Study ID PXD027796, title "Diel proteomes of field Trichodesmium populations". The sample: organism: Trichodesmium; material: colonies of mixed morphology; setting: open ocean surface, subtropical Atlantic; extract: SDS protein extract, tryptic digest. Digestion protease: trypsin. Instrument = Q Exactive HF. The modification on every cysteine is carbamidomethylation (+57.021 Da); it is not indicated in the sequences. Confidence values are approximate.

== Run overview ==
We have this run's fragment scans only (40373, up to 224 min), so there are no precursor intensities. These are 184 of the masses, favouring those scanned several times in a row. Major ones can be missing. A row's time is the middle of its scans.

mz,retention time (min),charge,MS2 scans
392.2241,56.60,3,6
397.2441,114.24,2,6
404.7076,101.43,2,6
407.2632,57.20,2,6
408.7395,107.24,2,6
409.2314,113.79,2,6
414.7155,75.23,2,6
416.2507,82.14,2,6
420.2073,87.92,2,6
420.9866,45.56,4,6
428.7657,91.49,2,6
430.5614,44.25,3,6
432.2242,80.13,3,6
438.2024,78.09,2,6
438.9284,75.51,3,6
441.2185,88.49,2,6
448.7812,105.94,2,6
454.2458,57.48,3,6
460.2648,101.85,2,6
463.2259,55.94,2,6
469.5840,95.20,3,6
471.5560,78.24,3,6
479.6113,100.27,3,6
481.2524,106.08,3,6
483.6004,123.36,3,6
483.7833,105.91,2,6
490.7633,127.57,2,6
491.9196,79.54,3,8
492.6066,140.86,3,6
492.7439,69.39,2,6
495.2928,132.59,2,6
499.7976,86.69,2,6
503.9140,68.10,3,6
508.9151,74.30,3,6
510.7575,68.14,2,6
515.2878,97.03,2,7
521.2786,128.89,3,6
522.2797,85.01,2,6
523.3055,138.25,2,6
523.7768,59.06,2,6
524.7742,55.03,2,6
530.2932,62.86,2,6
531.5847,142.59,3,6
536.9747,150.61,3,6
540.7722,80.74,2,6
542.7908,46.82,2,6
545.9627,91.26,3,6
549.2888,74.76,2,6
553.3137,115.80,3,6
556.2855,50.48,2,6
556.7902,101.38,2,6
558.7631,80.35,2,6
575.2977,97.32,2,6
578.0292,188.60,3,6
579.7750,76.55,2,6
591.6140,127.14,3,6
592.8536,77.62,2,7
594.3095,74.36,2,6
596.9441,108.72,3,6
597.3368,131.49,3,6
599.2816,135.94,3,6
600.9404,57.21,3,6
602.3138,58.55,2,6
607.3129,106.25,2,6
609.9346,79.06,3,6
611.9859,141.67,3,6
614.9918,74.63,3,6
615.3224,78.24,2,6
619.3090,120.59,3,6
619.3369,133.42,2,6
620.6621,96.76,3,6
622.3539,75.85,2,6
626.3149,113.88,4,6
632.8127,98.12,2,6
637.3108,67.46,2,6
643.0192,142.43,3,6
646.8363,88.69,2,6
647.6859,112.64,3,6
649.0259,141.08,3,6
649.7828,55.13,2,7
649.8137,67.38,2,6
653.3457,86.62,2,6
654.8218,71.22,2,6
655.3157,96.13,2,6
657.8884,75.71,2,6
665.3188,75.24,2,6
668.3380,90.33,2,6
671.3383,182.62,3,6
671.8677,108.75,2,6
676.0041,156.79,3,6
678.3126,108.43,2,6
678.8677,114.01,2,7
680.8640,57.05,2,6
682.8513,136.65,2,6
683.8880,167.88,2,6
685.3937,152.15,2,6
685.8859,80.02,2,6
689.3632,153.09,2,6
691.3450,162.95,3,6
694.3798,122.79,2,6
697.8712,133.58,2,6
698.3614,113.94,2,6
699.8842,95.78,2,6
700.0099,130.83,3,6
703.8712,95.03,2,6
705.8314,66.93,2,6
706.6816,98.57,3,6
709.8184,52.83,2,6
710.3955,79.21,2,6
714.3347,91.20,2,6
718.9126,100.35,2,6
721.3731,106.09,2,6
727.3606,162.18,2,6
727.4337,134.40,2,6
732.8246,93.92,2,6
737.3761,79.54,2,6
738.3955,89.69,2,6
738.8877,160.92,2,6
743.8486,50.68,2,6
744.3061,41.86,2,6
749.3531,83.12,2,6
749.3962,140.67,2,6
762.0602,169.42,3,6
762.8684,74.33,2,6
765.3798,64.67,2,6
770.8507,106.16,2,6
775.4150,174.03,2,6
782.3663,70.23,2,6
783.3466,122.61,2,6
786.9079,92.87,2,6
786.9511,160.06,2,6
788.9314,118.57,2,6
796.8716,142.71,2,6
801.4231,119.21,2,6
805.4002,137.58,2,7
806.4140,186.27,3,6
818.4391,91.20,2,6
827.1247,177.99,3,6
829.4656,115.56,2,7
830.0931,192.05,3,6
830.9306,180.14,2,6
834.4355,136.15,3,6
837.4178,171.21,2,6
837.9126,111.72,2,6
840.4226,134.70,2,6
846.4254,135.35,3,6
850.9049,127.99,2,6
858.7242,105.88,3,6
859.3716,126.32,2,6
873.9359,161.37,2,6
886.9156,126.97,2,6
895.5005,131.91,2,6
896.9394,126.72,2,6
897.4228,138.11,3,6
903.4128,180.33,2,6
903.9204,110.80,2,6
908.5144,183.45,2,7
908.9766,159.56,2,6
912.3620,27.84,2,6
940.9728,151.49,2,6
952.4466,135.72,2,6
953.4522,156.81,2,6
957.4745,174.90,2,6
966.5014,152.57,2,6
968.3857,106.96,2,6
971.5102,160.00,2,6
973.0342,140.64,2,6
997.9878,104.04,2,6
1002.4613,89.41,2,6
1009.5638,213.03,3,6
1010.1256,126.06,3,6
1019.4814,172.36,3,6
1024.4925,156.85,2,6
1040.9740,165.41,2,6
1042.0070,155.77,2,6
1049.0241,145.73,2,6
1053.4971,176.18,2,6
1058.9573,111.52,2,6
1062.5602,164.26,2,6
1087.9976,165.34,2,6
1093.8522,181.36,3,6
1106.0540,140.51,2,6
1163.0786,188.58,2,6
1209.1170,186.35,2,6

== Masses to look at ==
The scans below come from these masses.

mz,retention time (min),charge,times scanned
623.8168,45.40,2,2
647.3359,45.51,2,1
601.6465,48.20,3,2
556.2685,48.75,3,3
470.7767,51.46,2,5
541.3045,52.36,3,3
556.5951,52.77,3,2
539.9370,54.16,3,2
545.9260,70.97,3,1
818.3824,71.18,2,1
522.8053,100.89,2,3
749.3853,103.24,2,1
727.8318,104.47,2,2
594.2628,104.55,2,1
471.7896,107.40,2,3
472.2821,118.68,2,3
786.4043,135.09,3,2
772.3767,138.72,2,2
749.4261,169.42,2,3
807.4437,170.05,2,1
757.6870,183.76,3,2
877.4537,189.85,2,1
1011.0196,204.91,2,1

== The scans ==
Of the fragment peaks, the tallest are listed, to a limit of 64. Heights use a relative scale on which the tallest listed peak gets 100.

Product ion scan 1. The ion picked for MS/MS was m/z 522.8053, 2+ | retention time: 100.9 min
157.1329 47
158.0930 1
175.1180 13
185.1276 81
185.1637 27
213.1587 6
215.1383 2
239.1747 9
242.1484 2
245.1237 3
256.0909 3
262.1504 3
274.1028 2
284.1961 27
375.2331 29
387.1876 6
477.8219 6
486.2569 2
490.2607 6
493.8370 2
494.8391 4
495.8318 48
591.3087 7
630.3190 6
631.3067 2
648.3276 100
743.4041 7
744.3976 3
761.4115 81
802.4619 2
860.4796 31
Ions assigned: 175.1180 [y1], 262.1504 [y2], 375.2331 [y3], 490.2607 [y4], 591.3087 [y5], 648.3276 [y6], 761.4115 [y7], 860.4796 [y8], 185.1276 [b2], 284.1961 [b3], 158.0930 [y1-NH3], 245.1237 [y2-NH3], 630.3190 [y6-H2O], 631.3067 [y6-NH3], 743.4041 [y7-H2O], 157.1329 [a2], 185.1637 [LV-CO internal], 213.1587 [LV internal], 256.0909 [GTD-H2O internal], 274.1028 [GTD internal], 387.1876 [IGTD internal]
Assignment: ALVIGTDISR
Conf.: 99%

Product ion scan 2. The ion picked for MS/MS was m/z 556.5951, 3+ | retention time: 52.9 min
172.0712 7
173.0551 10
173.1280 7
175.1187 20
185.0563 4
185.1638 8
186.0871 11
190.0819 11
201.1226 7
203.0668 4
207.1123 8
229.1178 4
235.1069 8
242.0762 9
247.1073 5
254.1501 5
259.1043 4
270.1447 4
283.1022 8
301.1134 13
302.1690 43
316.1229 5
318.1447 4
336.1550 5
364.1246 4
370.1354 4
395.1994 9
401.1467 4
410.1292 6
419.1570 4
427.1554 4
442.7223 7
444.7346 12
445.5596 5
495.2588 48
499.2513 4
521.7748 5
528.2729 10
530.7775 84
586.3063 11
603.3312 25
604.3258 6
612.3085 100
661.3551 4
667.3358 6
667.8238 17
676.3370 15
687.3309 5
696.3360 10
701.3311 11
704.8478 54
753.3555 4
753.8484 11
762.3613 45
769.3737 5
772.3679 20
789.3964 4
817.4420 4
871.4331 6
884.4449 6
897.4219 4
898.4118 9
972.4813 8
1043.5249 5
Ions assigned: 175.1187 [y1], 603.3312 [y5], 302.1690 [y5++], 789.3964 [y7], 395.1994 [y7++], 444.7346 [y8++], 495.2588 [y9++], 530.7775 [y10++], 612.3085 [y11++], 676.3370 [y12++], 704.8478 [y13++], 762.3613 [y14++], 586.3063 [y5-NH3], 701.3311 [y6-NH3], 772.3679 [y7-NH3], 871.4331 [y8-NH3], 972.4813 [y9-NH3], 1043.5249 [y10-NH3], 521.7748 [y10-H2O++], 667.3358 [y12-H2O++], 667.8238 [y12-NH3++], 696.3360 [y13-NH3++], 753.3555 [y14-H2O++], 753.8484 [y14-NH3++], 242.0762 [b3-H2O], 427.1554 [b5-H2O], 173.0551 [N[Deamidated]G internal], 173.1280 [TV-CO internal], 185.0563 [SN[Deamidated]-H2O internal], 186.0871 [GQ internal], 201.1226 [TV internal], 203.0668 [SN[Deamidated] internal], 207.1123 [YA-CO internal], 235.1069 [YA internal], 301.1134 [N[Deamidated]GQ internal], 318.1447 [YAT-H2O internal], 336.1550 [YAT internal]
Assignment: GSN[Deamidated]GQYATVADSANRR
Conf.: 99%

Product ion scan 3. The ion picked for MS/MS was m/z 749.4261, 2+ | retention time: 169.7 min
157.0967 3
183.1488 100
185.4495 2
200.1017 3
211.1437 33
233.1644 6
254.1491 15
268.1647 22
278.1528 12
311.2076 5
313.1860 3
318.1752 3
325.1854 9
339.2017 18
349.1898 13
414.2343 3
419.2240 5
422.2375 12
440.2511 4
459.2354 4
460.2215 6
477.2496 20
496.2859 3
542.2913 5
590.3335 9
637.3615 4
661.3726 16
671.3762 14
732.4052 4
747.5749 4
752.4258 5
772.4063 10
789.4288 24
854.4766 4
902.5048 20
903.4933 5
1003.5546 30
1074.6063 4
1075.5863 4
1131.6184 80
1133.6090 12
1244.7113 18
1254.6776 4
Ions assigned: 278.1528 [y2], 349.1898 [y3], 477.2496 [y4], 590.3335 [y5], 661.3726 [y6], 789.4288 [y7], 1131.6184 [y11], 1244.7113 [y12], 671.3762 [y13++], 157.0967 [b2], 254.1491 [b3], 459.2354 [y4-H2O], 460.2215 [y4-NH3], 772.4063 [y7-NH3], 183.1488 [PI-CO internal], 200.1017 [QA internal], 211.1437 [PI internal], 313.1860 [QAI internal]
Assignment: GVPIAATVQAIQAMK
Conf.: 99%

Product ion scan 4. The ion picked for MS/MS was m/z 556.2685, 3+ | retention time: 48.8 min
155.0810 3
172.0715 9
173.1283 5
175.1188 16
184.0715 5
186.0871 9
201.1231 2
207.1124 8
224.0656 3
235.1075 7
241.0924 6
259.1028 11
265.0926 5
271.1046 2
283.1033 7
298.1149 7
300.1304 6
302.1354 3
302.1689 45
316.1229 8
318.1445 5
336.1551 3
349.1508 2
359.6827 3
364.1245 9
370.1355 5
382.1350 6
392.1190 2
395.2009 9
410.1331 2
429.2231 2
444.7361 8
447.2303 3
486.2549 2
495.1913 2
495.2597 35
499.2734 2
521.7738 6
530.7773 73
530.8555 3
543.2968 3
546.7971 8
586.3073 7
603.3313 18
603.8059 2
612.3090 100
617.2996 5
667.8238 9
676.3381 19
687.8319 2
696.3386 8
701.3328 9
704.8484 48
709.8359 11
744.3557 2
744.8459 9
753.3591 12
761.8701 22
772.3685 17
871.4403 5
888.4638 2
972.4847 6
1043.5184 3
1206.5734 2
Against scan 2, the neutral mass is about 0.98 Da lighter. Recurring here: scan 2's y5++, y7++, y8++, y9++, y10++, y11++, y12++ and y13++. Shifted by that mass, divided by the ion's charge: that scan's y14++ to 761.8701.
Ions assigned: 175.1188 [y1], 603.3313 [y5], 302.1689 [y5++], 359.6827 [y6++], 395.2009 [y7++], 888.4638 [y8], 444.7361 [y8++], 495.2597 [y9++], 530.7773 [y10++], 612.3090 [y11++], 676.3381 [y12++], 704.8484 [y13++], 761.8701 [y14++], 259.1028 [b3], 316.1229 [b4], 499.2734 [y4-NH3], 586.3073 [y5-NH3], 701.3328 [y6-NH3], 772.3685 [y7-NH3], 871.4403 [y8-NH3], 972.4847 [y9-NH3], 486.2549 [y9-H2O++], 1043.5184 [y10-NH3], 521.7738 [y10-H2O++], 1206.5734 [y11-NH3], 667.8238 [y12-NH3++], 696.3386 [y13-NH3++], 753.3591 [y14-NH3++], 241.0924 [b3-H2O], 298.1149 [b4-H2O], 172.0715 [NG internal], 173.1283 [TV-CO internal], 186.0871 [GQ internal], 201.1231 [TV internal], 207.1124 [YA-CO internal], 235.1075 [YA internal], 300.1304 [NGQ internal], 318.1445 [YAT-H2O internal], 336.1551 [YAT internal], 349.1508 [GQY internal], 429.2231 [SANR internal]
Assignment: GSNGQYATVADSANRR
Conf.: 99%

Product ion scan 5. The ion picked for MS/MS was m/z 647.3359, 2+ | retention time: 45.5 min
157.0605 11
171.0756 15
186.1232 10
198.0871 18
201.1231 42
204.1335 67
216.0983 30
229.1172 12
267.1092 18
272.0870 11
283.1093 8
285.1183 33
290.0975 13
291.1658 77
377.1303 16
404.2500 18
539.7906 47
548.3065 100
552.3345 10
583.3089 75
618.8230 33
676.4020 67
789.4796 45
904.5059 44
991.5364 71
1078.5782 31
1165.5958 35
Ions assigned: 204.1335 [y2], 291.1658 [y3], 404.2500 [y4], 548.3065 [y6], 676.4020 [y7], 789.4796 [y8], 904.5059 [y9], 991.5364 [y10], 1078.5782 [y11], 539.7906 [y11++], 1165.5958 [y12], 583.3089 [y12++], 618.8230 [y13++], 216.0983 [b3], 186.1232 [y2-H2O], 198.0871 [b3-H2O], 285.1183 [b4-H2O], 201.1231 [SL internal], 229.1172 [DL internal], 272.0870 [SSD-H2O internal], 290.0975 [SSD internal], 377.1303 [SSSD internal]
Assignment: GASSSDLKGSLSGK
Conf.: 99%

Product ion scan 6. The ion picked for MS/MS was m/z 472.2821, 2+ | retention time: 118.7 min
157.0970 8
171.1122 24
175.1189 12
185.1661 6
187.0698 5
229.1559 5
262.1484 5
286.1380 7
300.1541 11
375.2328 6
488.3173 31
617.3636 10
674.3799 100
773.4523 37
Ions assigned: 175.1189 [y1], 262.1484 [y2], 375.2328 [y3], 488.3173 [y4], 617.3636 [y5], 674.3799 [y6], 773.4523 [y7], 171.1122 [b2], 157.0970 [VG internal], 187.0698 [GQ[Deamidated] internal], 286.1380 [VGQ[Deamidated] internal], 300.1541 [GQ[Deamidated]I internal]
Assignment: GLVGQ[Deamidated]IISR
Conf.: 99%

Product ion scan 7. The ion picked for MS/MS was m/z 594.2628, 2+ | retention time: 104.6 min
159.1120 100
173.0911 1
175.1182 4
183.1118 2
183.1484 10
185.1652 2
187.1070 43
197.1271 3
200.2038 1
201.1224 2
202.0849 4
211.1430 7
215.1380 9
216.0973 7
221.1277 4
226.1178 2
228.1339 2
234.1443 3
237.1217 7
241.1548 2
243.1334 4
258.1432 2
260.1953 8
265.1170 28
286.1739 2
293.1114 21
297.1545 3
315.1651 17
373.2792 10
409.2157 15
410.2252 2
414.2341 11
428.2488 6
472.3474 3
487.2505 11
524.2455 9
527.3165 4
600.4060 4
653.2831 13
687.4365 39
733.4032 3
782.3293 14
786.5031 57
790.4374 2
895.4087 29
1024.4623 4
Ions assigned: 175.1182 [y1], 409.2157 [y3], 524.2455 [y4], 653.2831 [y5], 782.3293 [y6], 895.4087 [y7], 1024.4623 [y8], 293.1114 [b2], 265.1170 [a2]
Assignment: YELEEDFSR
Conf.: 99%

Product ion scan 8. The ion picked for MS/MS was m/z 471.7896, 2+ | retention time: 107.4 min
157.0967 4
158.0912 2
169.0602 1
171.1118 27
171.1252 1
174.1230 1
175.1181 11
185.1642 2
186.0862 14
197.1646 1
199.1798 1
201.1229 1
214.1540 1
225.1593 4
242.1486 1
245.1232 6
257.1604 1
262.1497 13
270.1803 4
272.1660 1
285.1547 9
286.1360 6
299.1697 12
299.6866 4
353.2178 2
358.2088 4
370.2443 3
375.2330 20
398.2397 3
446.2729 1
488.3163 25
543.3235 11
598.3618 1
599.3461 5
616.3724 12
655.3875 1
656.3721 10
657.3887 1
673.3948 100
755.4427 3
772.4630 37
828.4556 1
Compared with scan 6, this peptide measures about 0.99 Da lighter. Shared peaks include that scan's b2, y1, y2, y3 and y4. Shifted by that mass: that scan's y5 to 616.3724, y6 to 673.3948, y7 to 772.4630.
Ions assigned: 175.1181 [y1], 262.1497 [y2], 375.2330 [y3], 488.3163 [y4], 616.3724 [y5], 673.3948 [y6], 772.4630 [y7], 171.1118 [b2], 270.1803 [b3], 158.0912 [y1-NH3], 245.1232 [y2-NH3], 358.2088 [y3-NH3], 598.3618 [y5-H2O], 599.3461 [y5-NH3], 299.6866 [y5-H2O++], 655.3875 [y6-H2O], 656.3721 [y6-NH3], 755.4427 [y7-NH3], 157.0967 [VG internal], 186.0862 [GQ internal], 201.1229 [IS internal], 214.1540 [QI-CO internal], 242.1486 [QI internal], 285.1547 [VGQ internal], 299.1697 [GQI internal], 398.2397 [LVGQ internal]
Assignment: GLVGQIISR
Conf.: 99%

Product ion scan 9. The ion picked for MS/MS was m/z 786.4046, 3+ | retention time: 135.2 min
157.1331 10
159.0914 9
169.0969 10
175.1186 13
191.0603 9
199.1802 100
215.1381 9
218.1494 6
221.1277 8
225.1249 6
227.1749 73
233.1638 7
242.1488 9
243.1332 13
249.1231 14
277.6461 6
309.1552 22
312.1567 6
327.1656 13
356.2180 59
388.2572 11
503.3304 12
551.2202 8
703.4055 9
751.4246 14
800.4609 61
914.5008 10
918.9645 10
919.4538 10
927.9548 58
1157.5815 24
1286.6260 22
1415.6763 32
Ions assigned: 175.1186 [y1], 703.4055 [y6], 800.4609 [y7], 914.5008 [y8], 1157.5815 [y10], 1286.6260 [y11], 1415.6763 [y12], 927.9548 [y17++], 227.1749 [b2], 356.2180 [b3], 918.9645 [y17-H2O++], 919.4538 [y17-NH3++], 199.1802 [a2], 169.0969 [PA internal], 215.1381 [TI internal], 243.1332 [LE internal], 327.1656 [PAGT internal]
Assignment: ILEFPAGTIEENENPADTIKR
Conf.: 99%

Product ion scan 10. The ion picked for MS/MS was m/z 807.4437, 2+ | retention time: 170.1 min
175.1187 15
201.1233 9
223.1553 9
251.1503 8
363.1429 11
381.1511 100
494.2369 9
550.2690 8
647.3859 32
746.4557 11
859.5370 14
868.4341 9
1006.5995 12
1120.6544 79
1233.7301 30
Ions assigned: 175.1187 [y1], 647.3859 [y5], 746.4557 [y6], 859.5370 [y7], 1006.5995 [y8], 1120.6544 [y9], 1233.7301 [y10], 381.1511 [b3], 494.2369 [b4], 868.4341 [b7], 363.1429 [b3-H2O], 223.1553 [HI-CO internal], 251.1503 [HI internal]
Assignment: DQHINFIVPIYVR
Conf.: 99%

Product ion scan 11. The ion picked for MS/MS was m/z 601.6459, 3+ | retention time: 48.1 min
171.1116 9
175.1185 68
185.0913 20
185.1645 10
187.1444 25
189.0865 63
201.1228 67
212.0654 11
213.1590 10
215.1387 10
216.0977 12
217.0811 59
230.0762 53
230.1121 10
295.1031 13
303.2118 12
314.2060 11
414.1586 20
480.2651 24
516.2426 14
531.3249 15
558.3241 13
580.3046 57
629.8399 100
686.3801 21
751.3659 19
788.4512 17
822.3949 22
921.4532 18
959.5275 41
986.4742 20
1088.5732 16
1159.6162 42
Ions assigned: 175.1185 [y1], 959.5275 [y9], 480.2651 [y9++], 1088.5732 [y10], 580.3046 [y11++], 629.8399 [y12++], 686.3801 [y13++], 230.0762 [b2], 212.0654 [b2-H2O], 414.1586 [b4-H2O], 171.1116 [VA internal], 185.1645 [IV-CO internal], 187.1444 [TI-CO internal], 213.1590 [IV internal], 215.1387 [TI internal], 216.0977 [NT internal], 314.2060 [TIV internal]
Assignment: DNTTIVAEGNE[Methyl]AAVK[Methyl]SR
Conf.: 65%
Not ruled out: DNTTIVAEGNE[Methyl]AAVKSR[Methyl], 15%

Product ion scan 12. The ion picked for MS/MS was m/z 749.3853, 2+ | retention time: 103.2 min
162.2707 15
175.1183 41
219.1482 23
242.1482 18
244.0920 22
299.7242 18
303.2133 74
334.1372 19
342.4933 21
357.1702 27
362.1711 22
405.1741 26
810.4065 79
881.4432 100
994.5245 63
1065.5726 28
Ions assigned: 175.1183 [y1], 303.2133 [y2], 810.4065 [y7], 881.4432 [y8], 994.5245 [y9], 1065.5726 [y10], 362.1711 [b3], 219.1482 [a2], 334.1372 [FDA internal], 405.1741 [FDAA internal]
Assignment: VFDAAIATAYGDKR
Conf.: 99%

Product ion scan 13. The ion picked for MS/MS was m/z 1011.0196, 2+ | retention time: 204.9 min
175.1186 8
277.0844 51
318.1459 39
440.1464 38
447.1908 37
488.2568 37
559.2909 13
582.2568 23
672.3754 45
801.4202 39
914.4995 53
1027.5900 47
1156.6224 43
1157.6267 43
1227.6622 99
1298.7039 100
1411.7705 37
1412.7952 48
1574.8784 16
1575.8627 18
Ions assigned: 175.1186 [y1], 488.2568 [y5], 559.2909 [y6], 672.3754 [y7], 801.4202 [y8], 914.4995 [y9], 1027.5900 [y10], 1156.6224 [y11], 1227.6622 [y12], 1298.7039 [y13], 1411.7705 [y14], 1574.8784 [y15], 318.1459 [b3], 447.1908 [b4], 277.0844 [M[Oxidation]E internal], 440.1464 [M[Oxidation]EY internal], 1157.6267 [y11 M+1]
Assignment: AVM[Oxidation]EYLAAEILELAGNAAR
Conf.: 99%

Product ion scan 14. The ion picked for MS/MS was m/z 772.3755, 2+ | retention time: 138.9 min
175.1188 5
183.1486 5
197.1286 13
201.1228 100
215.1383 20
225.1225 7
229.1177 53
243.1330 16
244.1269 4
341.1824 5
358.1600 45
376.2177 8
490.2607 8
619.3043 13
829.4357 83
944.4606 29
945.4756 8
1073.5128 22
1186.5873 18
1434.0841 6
Ions assigned: 376.2177 [y4], 490.2607 [y5], 619.3043 [y6], 829.4357 [y8], 944.4606 [y9], 1073.5128 [y10], 1186.5873 [y11], 229.1177 [b2], 358.1600 [b3], 201.1228 [a2], 215.1383 [IE-CO internal], 225.1225 [IE-H2O internal], 243.1330 [IE internal]
Assignment: DIELEDPLENTGAK
Conf.: 99%

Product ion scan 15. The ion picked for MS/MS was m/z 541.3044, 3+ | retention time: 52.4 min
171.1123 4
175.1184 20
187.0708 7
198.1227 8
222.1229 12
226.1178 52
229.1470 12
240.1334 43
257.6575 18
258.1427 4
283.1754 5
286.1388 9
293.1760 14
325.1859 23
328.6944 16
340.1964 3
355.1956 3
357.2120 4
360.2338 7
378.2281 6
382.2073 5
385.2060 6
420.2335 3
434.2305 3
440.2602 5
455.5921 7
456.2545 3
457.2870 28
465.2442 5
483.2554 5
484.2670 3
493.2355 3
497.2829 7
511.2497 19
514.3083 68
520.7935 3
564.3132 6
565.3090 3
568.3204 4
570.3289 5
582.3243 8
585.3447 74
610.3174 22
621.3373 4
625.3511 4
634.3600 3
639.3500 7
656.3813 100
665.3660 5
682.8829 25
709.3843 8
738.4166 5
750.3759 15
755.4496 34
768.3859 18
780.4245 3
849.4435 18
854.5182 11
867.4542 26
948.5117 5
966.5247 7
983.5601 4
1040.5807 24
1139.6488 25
Ions assigned: 656.3813 [y7], 328.6944 [y7++], 755.4496 [y8], 378.2281 [y8++], 854.5182 [y9], 983.5601 [y10], 1040.5807 [y11], 520.7935 [y11++], 1139.6488 [y12], 570.3289 [y12++], 634.3600 [y13++], 682.8829 [y14++], 455.5921 [y14+++], 258.1427 [b2], 355.1956 [b3], 483.2554 [b4], 582.3243 [b5], 639.3500 [b6], 768.3859 [b7], 867.4542 [b8], 434.2305 [b8++], 966.5247 [b9], 738.4166 [y8-NH3], 625.3511 [y13-H2O++], 240.1334 [b2-H2O], 465.2442 [b4-H2O], 564.3132 [b5-H2O], 565.3090 [b5-NH3], 621.3373 [b6-H2O], 750.3759 [b7-H2O], 849.4435 [b8-H2O], 948.5117 [b9-H2O], 665.3660 [b13-H2O++], 187.0708 [GE internal], 198.1227 [PQ-CO internal], 226.1178 [PQ internal], 286.1388 [VGE internal]
Assignment: EKPQVGEVVQVGPGKA
Conf.: 90%

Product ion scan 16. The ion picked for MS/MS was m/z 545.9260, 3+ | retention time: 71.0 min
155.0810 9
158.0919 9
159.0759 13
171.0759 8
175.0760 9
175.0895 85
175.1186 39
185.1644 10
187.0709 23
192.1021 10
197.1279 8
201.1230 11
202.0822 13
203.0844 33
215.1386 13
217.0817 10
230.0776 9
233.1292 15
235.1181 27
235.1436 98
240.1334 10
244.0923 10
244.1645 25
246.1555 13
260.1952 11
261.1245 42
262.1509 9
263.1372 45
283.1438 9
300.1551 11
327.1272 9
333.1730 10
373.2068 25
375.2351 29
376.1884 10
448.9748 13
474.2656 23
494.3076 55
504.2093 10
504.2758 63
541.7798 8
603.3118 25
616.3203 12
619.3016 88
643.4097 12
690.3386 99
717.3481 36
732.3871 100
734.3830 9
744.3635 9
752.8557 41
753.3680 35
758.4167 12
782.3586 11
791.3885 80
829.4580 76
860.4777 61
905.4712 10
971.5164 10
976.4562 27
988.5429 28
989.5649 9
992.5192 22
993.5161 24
Ions assigned: 175.1186 [y1], 262.1509 [y2], 375.2351 [y3], 504.2758 [y4], 619.3016 [y5], 732.3871 [y6], 860.4777 [y7], 988.5429 [y8], 616.3203 [y10++], 717.3481 [y12++], 752.8557 [y13++], 203.0844 [b2], 158.0919 [y1-NH3], 971.5164 [y8-NH3], 175.0895 [a2]
Assignment: MASDNEQKLDELSR
Conf.: 99%
Apparently also in the isolation window: VYAYTPHLK, 2+, precursor 546.30. Ions: 260.1952 [y2], 263.1372 [b2], 494.3076 [y4], 758.4167 [y6], 829.4580 [y7], 992.5192 [y8]

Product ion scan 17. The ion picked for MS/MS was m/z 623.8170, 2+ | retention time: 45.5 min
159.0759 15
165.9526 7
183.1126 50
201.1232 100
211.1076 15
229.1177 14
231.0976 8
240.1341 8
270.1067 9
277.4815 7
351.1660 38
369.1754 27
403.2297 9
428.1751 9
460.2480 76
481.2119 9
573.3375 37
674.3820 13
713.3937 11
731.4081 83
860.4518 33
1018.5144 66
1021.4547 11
Ions assigned: 403.2297 [y4], 460.2480 [y5], 573.3375 [y6], 674.3820 [y7], 731.4081 [y8], 860.4518 [y9], 1018.5144 [y11], 229.1177 [b2], 713.3937 [y8-H2O], 211.1076 [b2-H2O], 369.1754 [b4-H2O], 201.1232 [a2], 159.0759 [GT internal], 231.0976 [TE internal]
Assignment: EVGTEGTLGGQAK
Conf.: 99%

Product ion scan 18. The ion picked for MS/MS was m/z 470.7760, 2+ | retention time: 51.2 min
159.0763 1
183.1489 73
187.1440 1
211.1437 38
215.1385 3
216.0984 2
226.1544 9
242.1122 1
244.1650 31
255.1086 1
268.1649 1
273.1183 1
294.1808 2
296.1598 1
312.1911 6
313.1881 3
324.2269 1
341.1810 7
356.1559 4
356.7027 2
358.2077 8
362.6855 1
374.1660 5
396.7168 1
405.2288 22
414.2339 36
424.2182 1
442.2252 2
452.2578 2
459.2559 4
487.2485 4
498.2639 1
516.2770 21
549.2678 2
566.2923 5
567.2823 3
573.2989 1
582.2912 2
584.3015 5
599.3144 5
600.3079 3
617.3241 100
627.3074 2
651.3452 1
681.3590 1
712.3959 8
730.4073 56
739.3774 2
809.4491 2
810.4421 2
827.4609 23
Ions assigned: 244.1650 [y2], 358.2077 [y3], 459.2559 [y4], 516.2770 [y5], 617.3241 [y6], 730.4073 [y7], 827.4609 [y8], 414.2339 [y8++], 211.1437 [b2], 324.2269 [b3], 226.1544 [y2-H2O], 341.1810 [y3-NH3], 442.2252 [y4-NH3], 498.2639 [y5-H2O], 599.3144 [y6-H2O], 712.3959 [y7-H2O], 356.7027 [y7-H2O++], 809.4491 [y8-H2O], 405.2288 [y8-H2O++], 183.1489 [a2], 159.0763 [TG internal], 187.1440 [LT-CO internal], 215.1385 [LT internal], 216.0984 [TN internal], 255.1086 [GTN-H2O internal], 273.1183 [GTN internal], 294.1808 [PLT-H2O internal], 312.1911 [PLT internal], 374.1660 [TGTN internal], 584.3015 [PLTGTN internal]
Assignment: IPLTGTNPK
Conf.: 99%

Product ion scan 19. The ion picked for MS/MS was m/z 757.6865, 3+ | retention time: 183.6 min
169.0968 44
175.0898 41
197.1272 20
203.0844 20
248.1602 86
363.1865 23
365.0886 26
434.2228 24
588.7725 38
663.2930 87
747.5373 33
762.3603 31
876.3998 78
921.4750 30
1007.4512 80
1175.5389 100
Ions assigned: 248.1602 [y2], 363.1865 [y3], 434.2228 [y4], 663.2930 [y6], 762.3603 [y7], 876.3998 [y8], 1007.4512 [y9], 1175.5389 [y11], 203.0844 [b2], 175.0898 [a2], 169.0968 [PA internal]
Assignment: AMFNDGVLTFPAMNVNDADTK
Conf.: 90%

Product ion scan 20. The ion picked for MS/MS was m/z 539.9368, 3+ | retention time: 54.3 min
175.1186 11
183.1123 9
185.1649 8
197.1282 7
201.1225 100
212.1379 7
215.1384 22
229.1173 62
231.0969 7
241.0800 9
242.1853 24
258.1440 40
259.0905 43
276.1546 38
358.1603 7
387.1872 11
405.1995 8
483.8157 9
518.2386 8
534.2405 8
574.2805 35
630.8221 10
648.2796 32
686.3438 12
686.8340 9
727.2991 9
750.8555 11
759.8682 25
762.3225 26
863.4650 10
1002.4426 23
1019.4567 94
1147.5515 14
Ions assigned: 276.1546 [y2], 405.1995 [y3], 534.2405 [y4], 648.2796 [y5], 762.3225 [y6], 1019.4567 [y9], 1147.5515 [y10], 574.2805 [y10++], 630.8221 [y11++], 759.8682 [y13++], 229.1173 [b2], 358.1603 [b3], 258.1440 [y2-H2O], 387.1872 [y3-H2O], 1002.4426 [y9-NH3], 686.3438 [y12-H2O++], 686.8340 [y12-NH3++], 750.8555 [y13-H2O++], 201.1225 [a2], 231.0969 [EE-CO internal], 241.0800 [EE-H2O internal], 242.1853 [LK internal], 259.0905 [EE internal]
Assignment: VEELKGSLNNEEEK
Conf.: 99%

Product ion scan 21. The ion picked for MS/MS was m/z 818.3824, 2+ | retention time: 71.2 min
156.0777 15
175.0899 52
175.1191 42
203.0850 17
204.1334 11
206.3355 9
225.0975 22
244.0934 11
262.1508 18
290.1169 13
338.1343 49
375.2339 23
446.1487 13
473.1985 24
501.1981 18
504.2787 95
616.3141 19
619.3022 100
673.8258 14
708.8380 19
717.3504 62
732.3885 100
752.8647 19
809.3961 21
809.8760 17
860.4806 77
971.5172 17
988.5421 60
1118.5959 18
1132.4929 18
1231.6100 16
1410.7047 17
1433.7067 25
Same neutral mass as scan 16, in a different charge state and at about the same time. Recurring here: that scan's y4, y5, y6, y7, y8, y10++, y12++ and y13++.
Ions assigned: 175.1191 [y1], 262.1508 [y2], 375.2339 [y3], 504.2787 [y4], 619.3022 [y5], 732.3885 [y6], 860.4806 [y7], 988.5421 [y8], 1231.6100 [y10], 616.3141 [y10++], 673.8258 [y11++], 1433.7067 [y12], 717.3504 [y12++], 752.8647 [y13++], 203.0850 [b2], 290.1169 [b3], 1132.4929 [b10], 971.5172 [y8-NH3], 708.8380 [y12-NH3++], 175.0899 [a2], 809.8760 [precursor-NH3++], 244.0934 [NE internal], 446.1487 [SDNE internal]
Assignment: MASDNEQKLDELSR
Conf.: 99%

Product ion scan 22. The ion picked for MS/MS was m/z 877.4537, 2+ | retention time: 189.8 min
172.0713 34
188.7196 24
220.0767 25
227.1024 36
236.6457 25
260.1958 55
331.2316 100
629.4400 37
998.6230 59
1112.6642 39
Ions assigned: 260.1958 [y2], 331.2316 [y3], 998.6230 [y10], 1112.6642 [y11], 172.0713 [b3], 227.1024 [EP internal]
Assignment: GGGDEPENGLEALAIALK
Conf.: 90%

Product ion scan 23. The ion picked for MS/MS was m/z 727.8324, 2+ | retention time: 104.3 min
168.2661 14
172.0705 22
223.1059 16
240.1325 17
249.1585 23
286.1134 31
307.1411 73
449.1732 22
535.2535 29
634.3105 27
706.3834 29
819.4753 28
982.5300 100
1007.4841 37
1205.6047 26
Ions assigned: 307.1411 [y2], 535.2535 [y4], 634.3105 [y5], 172.0705 [b2], 286.1134 [b3], 449.1732 [b4]
Assignment: NGNYSGIDVDICK
Conf.: 99%

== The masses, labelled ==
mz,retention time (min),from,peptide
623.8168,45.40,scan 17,EVGTEGTLGGQAK
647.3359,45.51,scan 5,GASSSDLKGSLSGK
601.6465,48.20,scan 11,DNTTIVAEGNE[Methyl]AAVK[Methyl]SR (uncertain)
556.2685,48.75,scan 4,GSNGQYATVADSANRR
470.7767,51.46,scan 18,IPLTGTNPK
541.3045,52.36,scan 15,EKPQVGEVVQVGPGKA
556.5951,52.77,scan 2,GSN[Deamidated]GQYATVADSANRR
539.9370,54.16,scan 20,VEELKGSLNNEEEK
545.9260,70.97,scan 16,MASDNEQKLDELSR
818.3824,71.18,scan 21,MASDNEQKLDELSR
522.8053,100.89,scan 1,ALVIGTDISR
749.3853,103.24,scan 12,VFDAAIATAYGDKR
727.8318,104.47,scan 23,NGNYSGIDVDICK
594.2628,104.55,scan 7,YELEEDFSR
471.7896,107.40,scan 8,GLVGQIISR
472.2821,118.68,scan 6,GLVGQ[Deamidated]IISR
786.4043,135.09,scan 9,ILEFPAGTIEENENPADTIKR
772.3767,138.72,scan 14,DIELEDPLENTGAK
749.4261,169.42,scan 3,GVPIAATVQAIQAMK
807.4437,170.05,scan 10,DQHINFIVPIYVR
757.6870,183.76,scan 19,AMFNDGVLTFPAMNVNDADTK
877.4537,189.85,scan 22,GGGDEPENGLEALAIALK
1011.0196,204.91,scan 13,AVM[Oxidation]EYLAAEILELAGNAAR